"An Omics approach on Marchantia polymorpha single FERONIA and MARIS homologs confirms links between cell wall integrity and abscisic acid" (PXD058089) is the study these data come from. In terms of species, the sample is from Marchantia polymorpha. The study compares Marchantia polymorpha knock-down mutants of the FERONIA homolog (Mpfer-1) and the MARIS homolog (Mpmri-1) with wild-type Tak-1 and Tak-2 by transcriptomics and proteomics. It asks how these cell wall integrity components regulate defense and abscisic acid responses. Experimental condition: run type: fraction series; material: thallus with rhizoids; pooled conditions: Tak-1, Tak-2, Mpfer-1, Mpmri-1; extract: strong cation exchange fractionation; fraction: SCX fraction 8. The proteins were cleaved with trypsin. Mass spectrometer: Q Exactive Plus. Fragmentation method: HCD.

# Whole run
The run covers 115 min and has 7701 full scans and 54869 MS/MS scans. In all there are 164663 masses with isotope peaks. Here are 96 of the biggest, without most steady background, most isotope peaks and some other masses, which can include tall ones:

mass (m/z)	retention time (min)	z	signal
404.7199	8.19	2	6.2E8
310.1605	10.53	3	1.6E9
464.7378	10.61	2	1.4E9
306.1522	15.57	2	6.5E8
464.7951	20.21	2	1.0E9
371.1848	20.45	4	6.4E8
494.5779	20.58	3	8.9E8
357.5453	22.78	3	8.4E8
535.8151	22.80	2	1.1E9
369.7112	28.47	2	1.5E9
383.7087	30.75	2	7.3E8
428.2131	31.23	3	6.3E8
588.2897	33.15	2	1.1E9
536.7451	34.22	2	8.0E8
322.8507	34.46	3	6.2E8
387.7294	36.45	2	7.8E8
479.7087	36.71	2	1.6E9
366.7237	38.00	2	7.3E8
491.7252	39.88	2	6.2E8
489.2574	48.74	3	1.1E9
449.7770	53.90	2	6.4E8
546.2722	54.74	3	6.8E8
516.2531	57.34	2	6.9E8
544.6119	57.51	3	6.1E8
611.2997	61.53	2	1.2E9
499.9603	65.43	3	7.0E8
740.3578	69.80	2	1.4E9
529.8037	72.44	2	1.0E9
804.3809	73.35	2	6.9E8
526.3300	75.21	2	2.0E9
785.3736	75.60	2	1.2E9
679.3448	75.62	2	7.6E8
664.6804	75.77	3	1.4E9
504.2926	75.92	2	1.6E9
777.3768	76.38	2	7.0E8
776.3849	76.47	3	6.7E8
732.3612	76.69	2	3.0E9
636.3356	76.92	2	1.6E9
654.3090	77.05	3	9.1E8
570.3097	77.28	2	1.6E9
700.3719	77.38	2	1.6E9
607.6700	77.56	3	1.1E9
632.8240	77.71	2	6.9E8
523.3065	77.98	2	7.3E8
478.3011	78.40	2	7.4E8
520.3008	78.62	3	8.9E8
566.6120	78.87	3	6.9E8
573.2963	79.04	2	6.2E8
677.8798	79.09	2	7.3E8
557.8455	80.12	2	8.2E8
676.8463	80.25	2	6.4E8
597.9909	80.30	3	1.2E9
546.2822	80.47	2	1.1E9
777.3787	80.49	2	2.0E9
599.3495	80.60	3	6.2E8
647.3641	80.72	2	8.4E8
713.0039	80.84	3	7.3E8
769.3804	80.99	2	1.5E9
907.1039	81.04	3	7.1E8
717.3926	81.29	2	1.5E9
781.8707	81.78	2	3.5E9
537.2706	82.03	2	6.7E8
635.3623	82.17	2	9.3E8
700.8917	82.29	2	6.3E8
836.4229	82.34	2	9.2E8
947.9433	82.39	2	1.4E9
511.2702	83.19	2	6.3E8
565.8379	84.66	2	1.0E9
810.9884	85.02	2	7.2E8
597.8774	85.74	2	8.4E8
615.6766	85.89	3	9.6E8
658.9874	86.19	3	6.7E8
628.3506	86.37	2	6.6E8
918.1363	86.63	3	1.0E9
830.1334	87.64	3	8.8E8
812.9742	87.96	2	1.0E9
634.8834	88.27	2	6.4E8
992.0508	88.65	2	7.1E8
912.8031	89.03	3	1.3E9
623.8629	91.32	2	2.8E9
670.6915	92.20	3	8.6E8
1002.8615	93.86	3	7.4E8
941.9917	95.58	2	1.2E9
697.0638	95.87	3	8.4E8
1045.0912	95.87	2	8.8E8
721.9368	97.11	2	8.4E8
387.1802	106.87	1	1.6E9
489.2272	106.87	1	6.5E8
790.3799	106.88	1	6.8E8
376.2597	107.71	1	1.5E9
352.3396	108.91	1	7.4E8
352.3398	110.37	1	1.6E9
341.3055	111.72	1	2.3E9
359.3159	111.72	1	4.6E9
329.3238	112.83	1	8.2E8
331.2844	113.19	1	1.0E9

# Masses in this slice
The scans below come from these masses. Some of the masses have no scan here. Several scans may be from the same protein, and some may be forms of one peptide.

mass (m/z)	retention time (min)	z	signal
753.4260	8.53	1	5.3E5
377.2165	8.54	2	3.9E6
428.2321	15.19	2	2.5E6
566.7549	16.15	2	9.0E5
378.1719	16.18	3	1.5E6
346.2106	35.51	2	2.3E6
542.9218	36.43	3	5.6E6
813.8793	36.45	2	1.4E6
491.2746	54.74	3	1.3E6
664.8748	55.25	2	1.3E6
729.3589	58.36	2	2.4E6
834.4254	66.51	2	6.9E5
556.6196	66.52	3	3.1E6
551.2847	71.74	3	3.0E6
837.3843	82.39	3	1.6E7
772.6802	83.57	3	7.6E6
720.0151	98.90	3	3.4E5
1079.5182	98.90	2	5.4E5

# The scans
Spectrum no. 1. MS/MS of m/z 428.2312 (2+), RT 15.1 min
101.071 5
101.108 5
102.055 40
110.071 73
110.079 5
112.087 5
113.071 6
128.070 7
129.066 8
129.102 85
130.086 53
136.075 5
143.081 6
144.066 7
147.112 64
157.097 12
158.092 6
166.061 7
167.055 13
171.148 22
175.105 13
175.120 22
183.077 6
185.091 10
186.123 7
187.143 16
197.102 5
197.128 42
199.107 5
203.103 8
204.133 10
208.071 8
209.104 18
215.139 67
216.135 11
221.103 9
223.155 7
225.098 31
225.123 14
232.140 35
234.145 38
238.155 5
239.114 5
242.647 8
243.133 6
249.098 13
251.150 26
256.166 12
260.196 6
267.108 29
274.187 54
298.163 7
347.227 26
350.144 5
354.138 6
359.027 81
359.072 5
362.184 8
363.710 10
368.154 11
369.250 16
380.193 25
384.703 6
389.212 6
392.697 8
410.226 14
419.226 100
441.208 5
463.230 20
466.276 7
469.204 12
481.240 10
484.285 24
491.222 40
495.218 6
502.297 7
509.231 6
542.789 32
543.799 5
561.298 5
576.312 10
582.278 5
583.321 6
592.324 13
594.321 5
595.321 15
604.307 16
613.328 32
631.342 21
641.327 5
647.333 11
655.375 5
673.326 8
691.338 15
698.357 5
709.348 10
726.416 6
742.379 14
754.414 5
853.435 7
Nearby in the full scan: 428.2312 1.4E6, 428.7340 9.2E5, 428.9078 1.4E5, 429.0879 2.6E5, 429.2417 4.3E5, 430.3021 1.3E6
Candidate sequences: {"ELEHLSK": "high"}
Protein: DUF924 domain-containing protein (Mp_4g13340, A0AAF6B9H2)
Identified fragments:
- Imm-K, 101.108
- a1, 102.055
- Imm-H, 110.071
- y1-H2O, 129.102
- y1-NH3, 130.086
- y1, 147.112
- a2, 215.139
- y2-H2O, 216.135
- int(HL-CO), 223.155
- b2-H2O, 225.123
- y2, 234.145
- int(EH-CO), 239.114
- y4++, 242.647
- b2, 243.133
- int(EH-H2O), 249.098
- int(HL), 251.150
- int(EH), 267.108
- y5-H2O++, 298.163
- y3, 347.227
- int(LEH-H2O), 362.184
- y6++, 363.710
- int(LEH), 380.193
- precursor-H2O++, 419.226
- y4-H2O, 466.276
- a4, 481.240
- y4, 484.285
- b4-H2O, 491.222
- b4, 509.231
- y5-H2O, 595.321
- b5-H2O, 604.307
- y5, 613.328
- b6-H2O, 691.338
- b6, 709.348
- y6, 726.416

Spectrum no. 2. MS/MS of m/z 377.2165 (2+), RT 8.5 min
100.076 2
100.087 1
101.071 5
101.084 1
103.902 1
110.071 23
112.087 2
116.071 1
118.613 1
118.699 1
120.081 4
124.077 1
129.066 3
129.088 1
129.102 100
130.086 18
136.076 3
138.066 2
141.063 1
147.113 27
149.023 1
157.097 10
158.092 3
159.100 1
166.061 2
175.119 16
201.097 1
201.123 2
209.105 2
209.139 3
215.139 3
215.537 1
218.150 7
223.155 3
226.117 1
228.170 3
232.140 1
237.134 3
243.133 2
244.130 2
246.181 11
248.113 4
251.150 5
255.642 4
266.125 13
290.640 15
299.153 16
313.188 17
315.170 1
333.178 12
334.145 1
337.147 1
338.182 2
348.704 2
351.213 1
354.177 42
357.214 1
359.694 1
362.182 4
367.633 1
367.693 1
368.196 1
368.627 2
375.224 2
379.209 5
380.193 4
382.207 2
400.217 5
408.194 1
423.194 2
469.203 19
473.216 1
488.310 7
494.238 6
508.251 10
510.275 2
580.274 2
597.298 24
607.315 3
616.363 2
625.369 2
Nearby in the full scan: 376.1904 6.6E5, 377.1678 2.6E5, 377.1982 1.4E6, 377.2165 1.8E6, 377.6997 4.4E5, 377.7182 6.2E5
Candidate sequences: {"GAHIEVK": "high"}
Protein: Hexosyltransferase (AXG93_2584s1220, A0A176VGG5)
Identified fragments:
- a2, 101.071
- Imm-H, 110.071
- b2, 129.066
- y1-H2O, 129.102
- y1-NH3, 130.086
- y1, 147.113
- y2-H2O, 228.170
- y2, 246.181
- b3-H2O, 248.113
- b3, 266.125
- y5++, 313.188
- y6++, 348.704
- a4, 351.213
- y3-H2O, 357.214
- int(HIE-H2O), 362.182
- y3, 375.224
- b4, 379.209
- int(HIE), 380.193
- y4, 488.310
- b5, 508.251
- b6, 607.315
- y5, 625.369

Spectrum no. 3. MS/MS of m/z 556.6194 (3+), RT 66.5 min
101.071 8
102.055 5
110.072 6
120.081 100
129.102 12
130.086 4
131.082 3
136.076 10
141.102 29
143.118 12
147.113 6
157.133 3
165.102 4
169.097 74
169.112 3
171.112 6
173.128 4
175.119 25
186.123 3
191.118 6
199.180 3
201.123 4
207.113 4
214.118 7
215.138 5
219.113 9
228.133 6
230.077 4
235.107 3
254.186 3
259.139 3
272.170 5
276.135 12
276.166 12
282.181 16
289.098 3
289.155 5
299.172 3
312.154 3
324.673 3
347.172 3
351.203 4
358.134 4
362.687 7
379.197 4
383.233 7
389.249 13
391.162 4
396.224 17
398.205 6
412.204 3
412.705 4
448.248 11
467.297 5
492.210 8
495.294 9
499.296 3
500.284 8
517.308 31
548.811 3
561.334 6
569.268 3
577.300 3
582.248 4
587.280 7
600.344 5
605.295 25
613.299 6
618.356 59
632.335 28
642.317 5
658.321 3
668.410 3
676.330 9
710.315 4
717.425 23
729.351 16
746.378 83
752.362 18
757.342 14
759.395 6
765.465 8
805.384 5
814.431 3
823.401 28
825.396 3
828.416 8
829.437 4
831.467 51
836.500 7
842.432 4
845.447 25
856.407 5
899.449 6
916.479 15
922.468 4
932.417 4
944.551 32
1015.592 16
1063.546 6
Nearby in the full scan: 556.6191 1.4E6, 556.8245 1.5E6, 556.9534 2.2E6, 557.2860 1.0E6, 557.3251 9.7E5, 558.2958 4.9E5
Candidate sequences: {"M[Oxidation]KDTIFAVNDQLTR": "high"}
Protein: Hexosyltransferase (AXG93_2584s1220, A0A176VGG5)
Identified fragments:
- Imm-Q, 101.071
- Imm-F, 120.081
- int(AV-CO), 143.118
- int(AV), 171.112
- y1, 175.119
- y3-H2O++, 186.123
- int(FA-CO), 191.118
- int(VN), 214.118
- int(TI), 215.138
- int(FA), 219.113
- int(ND), 230.077
- y2-NH3, 259.139
- b2, 276.135
- y2, 276.166
- int(NDQ), 358.134
- y3, 389.249
- b3, 391.162
- b7++, 412.204
- b4, 492.210
- y4-H2O, 499.296
- y4-NH3, 500.284
- y4, 517.308
- a5, 577.300
- b5-H2O, 587.280
- b5, 605.295
- y5, 632.335
- y6-NH3, 729.351
- y6, 746.378
- b6, 752.362
- b7-H2O, 805.384
- b7, 823.401
- y7-NH3, 828.416
- y7, 845.447
- y8-NH3, 899.449
- y8, 916.479
- b8, 922.468
- y9, 1063.546

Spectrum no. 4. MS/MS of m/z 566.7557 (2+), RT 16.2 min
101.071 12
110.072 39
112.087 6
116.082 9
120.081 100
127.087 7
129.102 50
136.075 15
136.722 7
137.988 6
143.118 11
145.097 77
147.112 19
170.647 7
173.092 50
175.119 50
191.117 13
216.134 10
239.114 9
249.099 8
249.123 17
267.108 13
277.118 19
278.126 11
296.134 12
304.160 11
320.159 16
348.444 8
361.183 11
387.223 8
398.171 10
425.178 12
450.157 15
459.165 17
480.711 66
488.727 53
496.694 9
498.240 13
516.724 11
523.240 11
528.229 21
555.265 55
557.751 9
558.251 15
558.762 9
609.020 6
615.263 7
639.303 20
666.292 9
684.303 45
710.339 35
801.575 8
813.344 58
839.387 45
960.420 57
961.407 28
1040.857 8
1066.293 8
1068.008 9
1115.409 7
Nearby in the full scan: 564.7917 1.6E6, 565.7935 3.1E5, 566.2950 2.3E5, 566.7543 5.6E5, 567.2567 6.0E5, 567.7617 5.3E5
Candidate sequences: {"TAFEEGHADR": "high"}
Protein: Cytochrome P450 (AXG93_3165s1000, A0A176WAX6)
Identified fragments:
- Imm-H, 110.072
- Imm-R-NH3, 112.087
- Imm-F, 120.081
- a2, 145.097
- b2, 173.092
- y1, 175.119
- int(FE-CO), 249.123
- int(FE), 277.118
- b3, 320.159
- y3, 361.183
- y7-H2O++, 398.171
- y8++, 480.711
- y4, 498.240
- y5, 555.265
- precursor-H2O++, 557.751
- y6-H2O, 666.292
- y6, 684.303
- y7, 813.344
- y8, 960.420

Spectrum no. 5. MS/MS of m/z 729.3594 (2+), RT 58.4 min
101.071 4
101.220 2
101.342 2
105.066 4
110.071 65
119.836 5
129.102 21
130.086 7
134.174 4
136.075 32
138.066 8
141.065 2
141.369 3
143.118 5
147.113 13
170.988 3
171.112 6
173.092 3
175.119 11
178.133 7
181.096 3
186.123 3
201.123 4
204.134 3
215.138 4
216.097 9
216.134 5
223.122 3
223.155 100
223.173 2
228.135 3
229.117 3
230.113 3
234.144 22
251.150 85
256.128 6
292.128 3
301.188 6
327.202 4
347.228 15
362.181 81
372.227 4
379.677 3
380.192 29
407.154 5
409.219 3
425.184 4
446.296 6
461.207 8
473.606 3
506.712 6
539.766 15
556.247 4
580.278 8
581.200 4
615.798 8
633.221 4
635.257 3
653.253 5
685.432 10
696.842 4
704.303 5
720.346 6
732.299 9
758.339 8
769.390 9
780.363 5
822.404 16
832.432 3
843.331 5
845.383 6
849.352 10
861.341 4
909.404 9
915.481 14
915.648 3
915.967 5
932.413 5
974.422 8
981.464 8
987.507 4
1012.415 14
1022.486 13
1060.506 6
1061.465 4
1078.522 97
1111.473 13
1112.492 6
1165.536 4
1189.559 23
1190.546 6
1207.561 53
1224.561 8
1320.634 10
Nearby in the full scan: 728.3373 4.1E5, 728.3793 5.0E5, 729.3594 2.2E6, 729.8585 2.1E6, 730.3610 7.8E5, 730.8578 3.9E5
Candidate sequences: {"HIEPPDC[Carbamidomethyl]YVLSK": "high"}
Protein: N-acetyltransferase domain-containing protein (AXG93_3217s1440, A0A176VWJ3)
Identified fragments:
- Imm-H, 110.071
- y1-H2O, 129.102
- y1-NH3, 130.086
- Imm-Y, 136.075
- y1, 147.113
- int(LS), 201.123
- y2-H2O, 216.134
- a2, 223.155
- y2, 234.144
- b2, 251.150
- y3, 347.228
- b3-H2O, 362.181
- b3, 380.192
- b7++, 425.184
- y4, 446.296
- b8++, 506.712
- y9++, 539.766
- b9++, 556.247
- precursor-H2O++, 720.346
- int(PPDC[Carbamidomethyl]YV), 732.299
- y6, 769.390
- b7, 849.352
- y8, 981.464
- b8, 1012.415
- y9-H2O, 1060.506
- y9, 1078.522
- b9, 1111.473
- y10-H2O, 1189.559
- y10-NH3, 1190.546
- y10, 1207.561
- b10, 1224.561
- y11, 1320.634

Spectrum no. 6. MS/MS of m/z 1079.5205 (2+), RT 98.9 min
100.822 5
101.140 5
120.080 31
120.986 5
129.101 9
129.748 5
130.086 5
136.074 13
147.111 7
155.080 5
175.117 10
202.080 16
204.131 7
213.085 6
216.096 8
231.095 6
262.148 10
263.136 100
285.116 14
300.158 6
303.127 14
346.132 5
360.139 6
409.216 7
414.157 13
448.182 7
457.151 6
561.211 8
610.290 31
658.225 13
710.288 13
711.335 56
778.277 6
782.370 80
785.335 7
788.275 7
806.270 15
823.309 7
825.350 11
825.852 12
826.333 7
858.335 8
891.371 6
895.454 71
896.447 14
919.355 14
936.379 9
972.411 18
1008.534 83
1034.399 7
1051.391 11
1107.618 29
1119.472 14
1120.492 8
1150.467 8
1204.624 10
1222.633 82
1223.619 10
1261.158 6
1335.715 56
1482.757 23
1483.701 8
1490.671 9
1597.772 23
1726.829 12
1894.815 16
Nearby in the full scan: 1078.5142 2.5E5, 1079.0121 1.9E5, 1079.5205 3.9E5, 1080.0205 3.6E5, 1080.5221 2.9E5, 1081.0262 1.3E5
Candidate sequences: {"SNTEEDFLDVLLATSNFSR": "high"}
Protein: Cytochrome P450 (AXG93_3165s1000, A0A176WAX6)
Identified fragments:
- Imm-F, 120.080
- y1, 175.117
- b2, 202.080
- int(TE-H2O), 213.085
- int(NT), 216.096
- int(TE), 231.095
- y2, 262.148
- b3-H2O, 285.116
- b3, 303.127
- int(TEE), 360.139
- y3, 409.216
- b4-H2O, 414.157
- b5, 561.211
- y5, 610.290
- b6-H2O, 658.225
- y6, 711.335
- y7, 782.370
- b7-NH3, 806.270
- b7, 823.309
- y8, 895.454
- b8-NH3, 919.355
- b8, 936.379
- y9, 1008.534
- b9-NH3, 1034.399
- y10, 1107.618
- b10, 1150.467
- y11-H2O, 1204.624
- y11, 1222.633
- y12, 1335.715
- y15, 1726.829

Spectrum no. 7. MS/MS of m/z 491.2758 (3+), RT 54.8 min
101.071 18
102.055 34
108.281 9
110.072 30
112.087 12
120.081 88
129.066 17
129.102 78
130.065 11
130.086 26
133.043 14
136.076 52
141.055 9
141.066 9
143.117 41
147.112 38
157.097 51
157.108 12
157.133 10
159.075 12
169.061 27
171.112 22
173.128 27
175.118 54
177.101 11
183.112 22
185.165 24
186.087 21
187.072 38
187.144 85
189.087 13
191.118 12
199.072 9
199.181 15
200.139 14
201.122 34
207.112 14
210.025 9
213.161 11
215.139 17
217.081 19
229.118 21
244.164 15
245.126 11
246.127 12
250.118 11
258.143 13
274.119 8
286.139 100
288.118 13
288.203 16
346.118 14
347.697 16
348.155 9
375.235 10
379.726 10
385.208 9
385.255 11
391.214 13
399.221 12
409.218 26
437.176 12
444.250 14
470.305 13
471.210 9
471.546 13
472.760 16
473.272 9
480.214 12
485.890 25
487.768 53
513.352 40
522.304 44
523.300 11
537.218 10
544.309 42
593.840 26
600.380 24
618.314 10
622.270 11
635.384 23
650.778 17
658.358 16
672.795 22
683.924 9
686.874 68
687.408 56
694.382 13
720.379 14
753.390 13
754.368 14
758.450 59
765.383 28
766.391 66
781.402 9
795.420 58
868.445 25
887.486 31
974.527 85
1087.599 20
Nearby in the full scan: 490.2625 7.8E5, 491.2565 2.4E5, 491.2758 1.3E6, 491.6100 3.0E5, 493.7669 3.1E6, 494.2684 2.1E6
Candidate sequences: {"VGEVLSEASSPLRK": "high"}
Protein: Import inner membrane translocase subunit (MARPO_0158s0020, A0A2R6W474)
Identified fragments:
- Imm-E, 102.055
- Imm-R-NH3, 112.087
- a2, 129.102
- y1-NH3, 130.086
- y1, 147.112
- b2, 157.097
- y3-NH3++, 200.139
- a3, 258.143
- b3, 286.139
- int(SEA), 288.118
- y7++, 379.726
- b4, 385.208
- int(GEVL), 399.221
- y8++, 444.250
- y9++, 487.768
- y4, 513.352
- y10++, 544.309
- y11++, 593.840
- y5, 600.380
- y12++, 658.358
- y13++, 686.874
- y6, 687.408
- y7, 758.450
- y8, 887.486
- y9, 974.527
- y10, 1087.599

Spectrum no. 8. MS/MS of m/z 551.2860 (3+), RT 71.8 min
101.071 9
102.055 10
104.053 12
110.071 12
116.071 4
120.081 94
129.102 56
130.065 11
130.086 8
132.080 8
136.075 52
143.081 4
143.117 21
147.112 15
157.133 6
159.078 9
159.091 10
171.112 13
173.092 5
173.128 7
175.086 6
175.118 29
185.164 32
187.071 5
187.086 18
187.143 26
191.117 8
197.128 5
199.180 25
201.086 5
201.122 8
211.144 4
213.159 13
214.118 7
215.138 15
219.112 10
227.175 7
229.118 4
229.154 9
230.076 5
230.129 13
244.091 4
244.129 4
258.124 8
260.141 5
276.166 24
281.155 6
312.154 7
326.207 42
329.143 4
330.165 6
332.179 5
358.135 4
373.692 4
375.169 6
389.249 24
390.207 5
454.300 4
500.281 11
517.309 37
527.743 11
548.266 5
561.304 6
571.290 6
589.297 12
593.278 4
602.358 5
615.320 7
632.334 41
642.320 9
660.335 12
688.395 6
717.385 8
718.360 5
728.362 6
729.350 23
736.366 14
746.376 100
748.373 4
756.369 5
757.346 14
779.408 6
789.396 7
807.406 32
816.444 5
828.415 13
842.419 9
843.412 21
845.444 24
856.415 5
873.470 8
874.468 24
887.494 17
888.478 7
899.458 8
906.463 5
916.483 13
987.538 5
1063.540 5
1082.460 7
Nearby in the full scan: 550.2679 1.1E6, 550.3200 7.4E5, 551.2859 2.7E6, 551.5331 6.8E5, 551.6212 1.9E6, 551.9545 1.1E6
Compared with scan 3, the neutral mass is about 16.00 Da lighter. The peaks in common include that scan's y2, y3, y4, y5, y6, y7, y8 and y9. Moved by the same mass: that scan's b2 to 260.141, b3 to 375.169, b5 to 589.297, b6 to 736.366, b7 to 807.406.
Candidate sequences: {"MKDTIFAVNDQLTR": "high"}
Protein: Hexosyltransferase (AXG93_2584s1220, A0A176VGG5)
Identified fragments:
- Imm-Q, 101.071
- Imm-M, 104.053
- Imm-F, 120.081
- int(AV-CO), 143.117
- int(AV), 171.112
- y1, 175.118
- int(TI-CO), 187.143
- int(FA-CO), 191.117
- int(TI-H2O), 197.128
- int(VN), 214.118
- int(TI), 215.138
- int(FA), 219.112
- int(ND), 230.076
- int(DQ), 244.091
- int(KD), 244.129
- b2, 260.141
- y2, 276.166
- int(DTI-H2O), 312.154
- int(VND), 329.143
- int(DTI), 330.165
- int(NDQ), 358.135
- y6++, 373.692
- b3, 375.169
- y3, 389.249
- y4-NH3, 500.281
- y4, 517.309
- a5, 561.304
- b5-H2O, 571.290
- b5, 589.297
- y5, 632.334
- b6-H2O, 718.360
- y6-H2O, 728.362
- y6-NH3, 729.350
- b6, 736.366
- y6, 746.376
- a7, 779.408
- b7-H2O, 789.396
- b7, 807.406
- y7-NH3, 828.415
- y7, 845.444
- y8-NH3, 899.458
- b8, 906.463
- y8, 916.483
- y9, 1063.540

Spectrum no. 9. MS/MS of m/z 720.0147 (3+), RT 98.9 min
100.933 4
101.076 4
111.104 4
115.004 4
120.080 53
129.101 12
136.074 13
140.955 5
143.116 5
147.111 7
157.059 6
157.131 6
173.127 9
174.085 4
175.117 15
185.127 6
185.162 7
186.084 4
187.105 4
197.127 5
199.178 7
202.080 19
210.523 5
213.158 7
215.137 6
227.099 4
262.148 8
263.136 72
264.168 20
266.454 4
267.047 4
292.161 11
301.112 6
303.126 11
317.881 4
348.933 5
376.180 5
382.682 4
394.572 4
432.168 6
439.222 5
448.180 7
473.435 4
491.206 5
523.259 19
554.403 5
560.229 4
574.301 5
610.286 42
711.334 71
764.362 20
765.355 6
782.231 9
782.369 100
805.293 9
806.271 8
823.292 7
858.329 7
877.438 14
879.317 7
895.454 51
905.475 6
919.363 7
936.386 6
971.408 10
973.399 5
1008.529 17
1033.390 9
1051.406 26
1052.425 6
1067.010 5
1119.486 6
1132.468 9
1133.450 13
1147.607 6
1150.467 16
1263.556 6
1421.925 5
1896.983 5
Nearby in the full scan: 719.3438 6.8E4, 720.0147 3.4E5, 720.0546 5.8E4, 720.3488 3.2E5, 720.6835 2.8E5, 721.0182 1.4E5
The same neutral mass as scan 6, in a different charge state and at about the same time. Recurring here: scan 6's b10, y1, y2, y5, y6, y7, y8 and y9.
Candidate sequences: {"SNTEEDFLDVLLATSNFSR": "high"}
Protein: Cytochrome P450 (AXG93_3165s1000, A0A176WAX6)
Identified fragments:
- Imm-F, 120.080
- int(LA-CO), 157.131
- a2, 174.085
- y1, 175.117
- int(LA), 185.127
- int(VL-CO), 185.162
- b2, 202.080
- int(VL), 213.158
- y2, 262.148
- b3, 303.126
- int(DFL), 376.180
- y7-H2O++, 382.682
- b4, 432.168
- y8-H2O++, 439.222
- int(DFLD), 491.206
- y4, 523.259
- y5, 610.286
- y6, 711.334
- y7-H2O, 764.362
- y7, 782.369
- b7-H2O, 805.293
- b7-NH3, 806.271
- b7, 823.292
- y8-H2O, 877.438
- y8, 895.454
- b8-NH3, 919.363
- b8, 936.386
- y9, 1008.529
- b9-H2O, 1033.390
- b9, 1051.406
- b10-H2O, 1132.468
- b10-NH3, 1133.450
- b10, 1150.467
- b11, 1263.556

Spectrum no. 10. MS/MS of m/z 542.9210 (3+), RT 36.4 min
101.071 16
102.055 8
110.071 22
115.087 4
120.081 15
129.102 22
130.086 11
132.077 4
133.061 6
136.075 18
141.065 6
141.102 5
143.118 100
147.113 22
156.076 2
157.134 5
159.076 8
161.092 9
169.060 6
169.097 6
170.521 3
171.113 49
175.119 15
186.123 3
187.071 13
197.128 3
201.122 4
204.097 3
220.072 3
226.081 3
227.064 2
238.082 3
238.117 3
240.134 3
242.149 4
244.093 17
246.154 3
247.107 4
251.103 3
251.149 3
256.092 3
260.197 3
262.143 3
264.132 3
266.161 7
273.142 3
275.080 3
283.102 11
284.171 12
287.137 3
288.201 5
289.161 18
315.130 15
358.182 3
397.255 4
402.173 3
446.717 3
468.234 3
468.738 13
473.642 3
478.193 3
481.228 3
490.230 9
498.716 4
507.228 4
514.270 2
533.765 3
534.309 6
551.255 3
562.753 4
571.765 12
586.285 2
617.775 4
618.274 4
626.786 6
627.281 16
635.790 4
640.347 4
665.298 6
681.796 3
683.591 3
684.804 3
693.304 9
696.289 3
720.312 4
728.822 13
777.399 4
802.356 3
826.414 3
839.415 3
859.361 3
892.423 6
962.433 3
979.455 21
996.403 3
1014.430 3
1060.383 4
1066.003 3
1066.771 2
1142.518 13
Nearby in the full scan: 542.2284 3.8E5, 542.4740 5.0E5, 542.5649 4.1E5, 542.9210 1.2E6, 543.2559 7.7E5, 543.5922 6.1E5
Candidate sequences: {"GLADQYSDNEHLHK": "high"}
Protein: DUF924 domain-containing protein (Mp_4g13340, A0AAF6B9H2)
Identified fragments:
- Imm-Q, 101.071
- Imm-E, 102.055
- Imm-H, 110.071
- y1-H2O, 129.102
- y1-NH3, 130.086
- Imm-Y, 136.075
- a2, 143.118
- y1, 147.113
- int(AD-CO), 159.076
- b2, 171.113
- int(AD), 187.071
- b3, 242.149
- int(DQ), 244.093
- int(YS), 251.103
- int(HL), 251.149
- y2-H2O, 266.161
- y2, 284.171
- int(ADQ), 315.130
- y3, 397.255
- y7++, 446.717
- int(ADQY), 478.193
- y8-H2O++, 481.228
- y8++, 490.230
- y4, 534.309
- y9-H2O++, 562.753
- y9++, 571.765
- y10-H2O++, 626.786
- y10-NH3++, 627.281
- y10++, 635.790
- y11++, 693.304
- y12-NH3++, 720.312
- y12++, 728.822
- y6, 777.399
- y7, 892.423
- y8-NH3, 962.433
- y8, 979.455
- y9, 1142.518

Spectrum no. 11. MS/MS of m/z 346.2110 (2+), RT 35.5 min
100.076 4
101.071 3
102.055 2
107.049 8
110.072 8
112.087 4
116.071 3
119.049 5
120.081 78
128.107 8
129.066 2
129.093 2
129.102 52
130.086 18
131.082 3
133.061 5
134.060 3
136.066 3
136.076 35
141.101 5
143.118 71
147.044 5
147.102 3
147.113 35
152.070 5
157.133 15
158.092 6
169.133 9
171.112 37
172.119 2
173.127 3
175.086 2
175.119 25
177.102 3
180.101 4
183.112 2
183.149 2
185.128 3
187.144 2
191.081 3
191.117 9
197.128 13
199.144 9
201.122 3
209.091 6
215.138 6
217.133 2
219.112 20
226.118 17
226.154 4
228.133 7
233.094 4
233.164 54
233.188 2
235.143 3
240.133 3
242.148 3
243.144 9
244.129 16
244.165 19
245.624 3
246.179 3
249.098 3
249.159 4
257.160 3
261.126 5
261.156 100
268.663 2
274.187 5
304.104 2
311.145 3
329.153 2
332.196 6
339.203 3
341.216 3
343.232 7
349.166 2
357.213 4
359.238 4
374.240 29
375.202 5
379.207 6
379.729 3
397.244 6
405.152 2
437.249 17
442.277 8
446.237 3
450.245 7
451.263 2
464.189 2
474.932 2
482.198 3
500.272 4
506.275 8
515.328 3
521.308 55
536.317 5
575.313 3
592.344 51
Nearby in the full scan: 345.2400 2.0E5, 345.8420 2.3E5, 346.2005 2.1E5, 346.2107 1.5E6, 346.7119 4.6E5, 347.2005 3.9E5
Candidate sequences: {"VAAVGFK": "low"}
Protein: Potassium transporter (AXG93_3426s1080, A0A176VEQ3), if the peptide is right
Identified fragments:
- Imm-F, 120.081
- y1-H2O, 129.102
- y1-NH3, 130.086
- a2, 143.118
- y1, 147.113
- b2, 171.112
- int(AVG), 228.133
- b3, 242.148
- y5++, 261.156
- b4, 341.216
- int(AVGF), 375.202
- y5, 521.308
- y6-NH3, 575.313
- y6, 592.344

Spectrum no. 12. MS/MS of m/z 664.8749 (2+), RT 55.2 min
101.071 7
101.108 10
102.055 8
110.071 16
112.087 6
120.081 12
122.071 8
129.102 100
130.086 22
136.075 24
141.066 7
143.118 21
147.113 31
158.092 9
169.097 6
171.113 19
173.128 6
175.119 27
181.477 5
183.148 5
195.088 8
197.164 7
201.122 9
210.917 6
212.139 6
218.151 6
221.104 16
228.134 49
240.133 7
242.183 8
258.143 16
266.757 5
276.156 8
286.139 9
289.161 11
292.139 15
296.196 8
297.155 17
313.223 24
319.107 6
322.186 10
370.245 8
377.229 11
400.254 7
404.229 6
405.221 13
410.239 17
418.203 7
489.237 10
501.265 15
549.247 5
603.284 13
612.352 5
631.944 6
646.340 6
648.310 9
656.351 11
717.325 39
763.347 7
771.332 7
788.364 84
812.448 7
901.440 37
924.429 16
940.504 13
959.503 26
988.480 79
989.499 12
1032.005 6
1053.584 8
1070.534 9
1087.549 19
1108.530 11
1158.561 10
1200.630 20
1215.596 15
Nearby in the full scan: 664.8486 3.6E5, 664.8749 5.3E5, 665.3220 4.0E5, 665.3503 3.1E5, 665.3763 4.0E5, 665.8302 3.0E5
Candidate sequences: {"KLQAELEQLEK": "high"}
Protein: Import inner membrane translocase subunit (MARPO_0158s0020, A0A2R6W474)
Identified fragments:
- Imm-Q, 101.071
- a1, 101.108
- Imm-E, 102.055
- y1-H2O, 129.102
- y1-NH3, 130.086
- y1, 147.113
- b2, 242.183
- y2-H2O, 258.143
- y2, 276.156
- b3, 370.245
- y5, 646.340
- precursor-NH3++, 656.351
- b7, 812.448
- b8, 940.504
- y8, 959.503
- b9, 1053.584
- y9-NH3, 1070.534
- y9, 1087.549
- y10, 1200.630
Likely interfering peptide: IGGLSLANNAEGGR [z=2] - b2 171.113, y1 175.119, b3 228.134, y3 289.161, y4 418.203, y5 489.237, y6 603.284, y7 717.325, y8 788.364, y9 901.440, y10 988.480, y13 1215.596

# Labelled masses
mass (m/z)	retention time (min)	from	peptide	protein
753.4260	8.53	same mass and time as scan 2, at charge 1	GAHIEVK	Hexosyltransferase (A0A176VGG5)
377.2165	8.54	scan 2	GAHIEVK	Hexosyltransferase (A0A176VGG5)
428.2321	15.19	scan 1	ELEHLSK	DUF924 domain-containing protein (A0AAF6B9H2)
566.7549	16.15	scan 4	TAFEEGHADR	Cytochrome P450 (A0A176WAX6)
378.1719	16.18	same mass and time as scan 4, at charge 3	TAFEEGHADR	Cytochrome P450 (A0A176WAX6)
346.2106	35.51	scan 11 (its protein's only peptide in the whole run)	VAAVGFK (only a guess)	Potassium transporter (A0A176VEQ3), if the peptide is right (rests on one peptide)
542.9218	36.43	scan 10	GLADQYSDNEHLHK	DUF924 domain-containing protein (A0AAF6B9H2)
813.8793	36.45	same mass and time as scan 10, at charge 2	GLADQYSDNEHLHK	DUF924 domain-containing protein (A0AAF6B9H2)
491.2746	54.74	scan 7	VGEVLSEASSPLRK	Import inner membrane translocase subunit (A0A2R6W474)
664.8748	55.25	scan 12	KLQAELEQLEK	Import inner membrane translocase subunit (A0A2R6W474)
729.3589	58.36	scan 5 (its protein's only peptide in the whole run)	HIEPPDC[Carbamidomethyl]YVLSK	N-acetyltransferase domain-containing protein (A0A176VWJ3) (rests on one peptide)
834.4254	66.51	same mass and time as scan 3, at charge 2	M[Oxidation]KDTIFAVNDQLTR	Hexosyltransferase (A0A176VGG5)
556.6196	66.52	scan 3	M[Oxidation]KDTIFAVNDQLTR	Hexosyltransferase (A0A176VGG5)
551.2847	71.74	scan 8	MKDTIFAVNDQLTR	Hexosyltransferase (A0A176VGG5)
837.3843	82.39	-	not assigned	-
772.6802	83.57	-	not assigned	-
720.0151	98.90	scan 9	SNTEEDFLDVLLATSNFSR	Cytochrome P450 (A0A176WAX6)
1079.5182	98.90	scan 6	SNTEEDFLDVLLATSNFSR	Cytochrome P450 (A0A176WAX6)

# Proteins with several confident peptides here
- Scans 1 and 10: 2 peptides of DUF924 domain-containing protein (Mp_4g13340, A0AAF6B9H2). These scans cover residues 253-266 and 303-309 of its 313 residues.
- Scans 2, 3 and 8: 2 peptides of Hexosyltransferase (AXG93_2584s1220, A0A176VGG5). These scans cover residues 179-192 and 299-305 of its 555 residues.
- Scans 4, 6 and 9: 2 peptides of Cytochrome P450 (AXG93_3165s1000, A0A176WAX6). These scans cover residues 166-175 and 268-286 of its 299 residues.
- Scans 7 and 12: 2 peptides of Import inner membrane translocase subunit (MARPO_0158s0020, A0A2R6W474). These scans cover residues 181-194 and 429-439 of its 473 residues.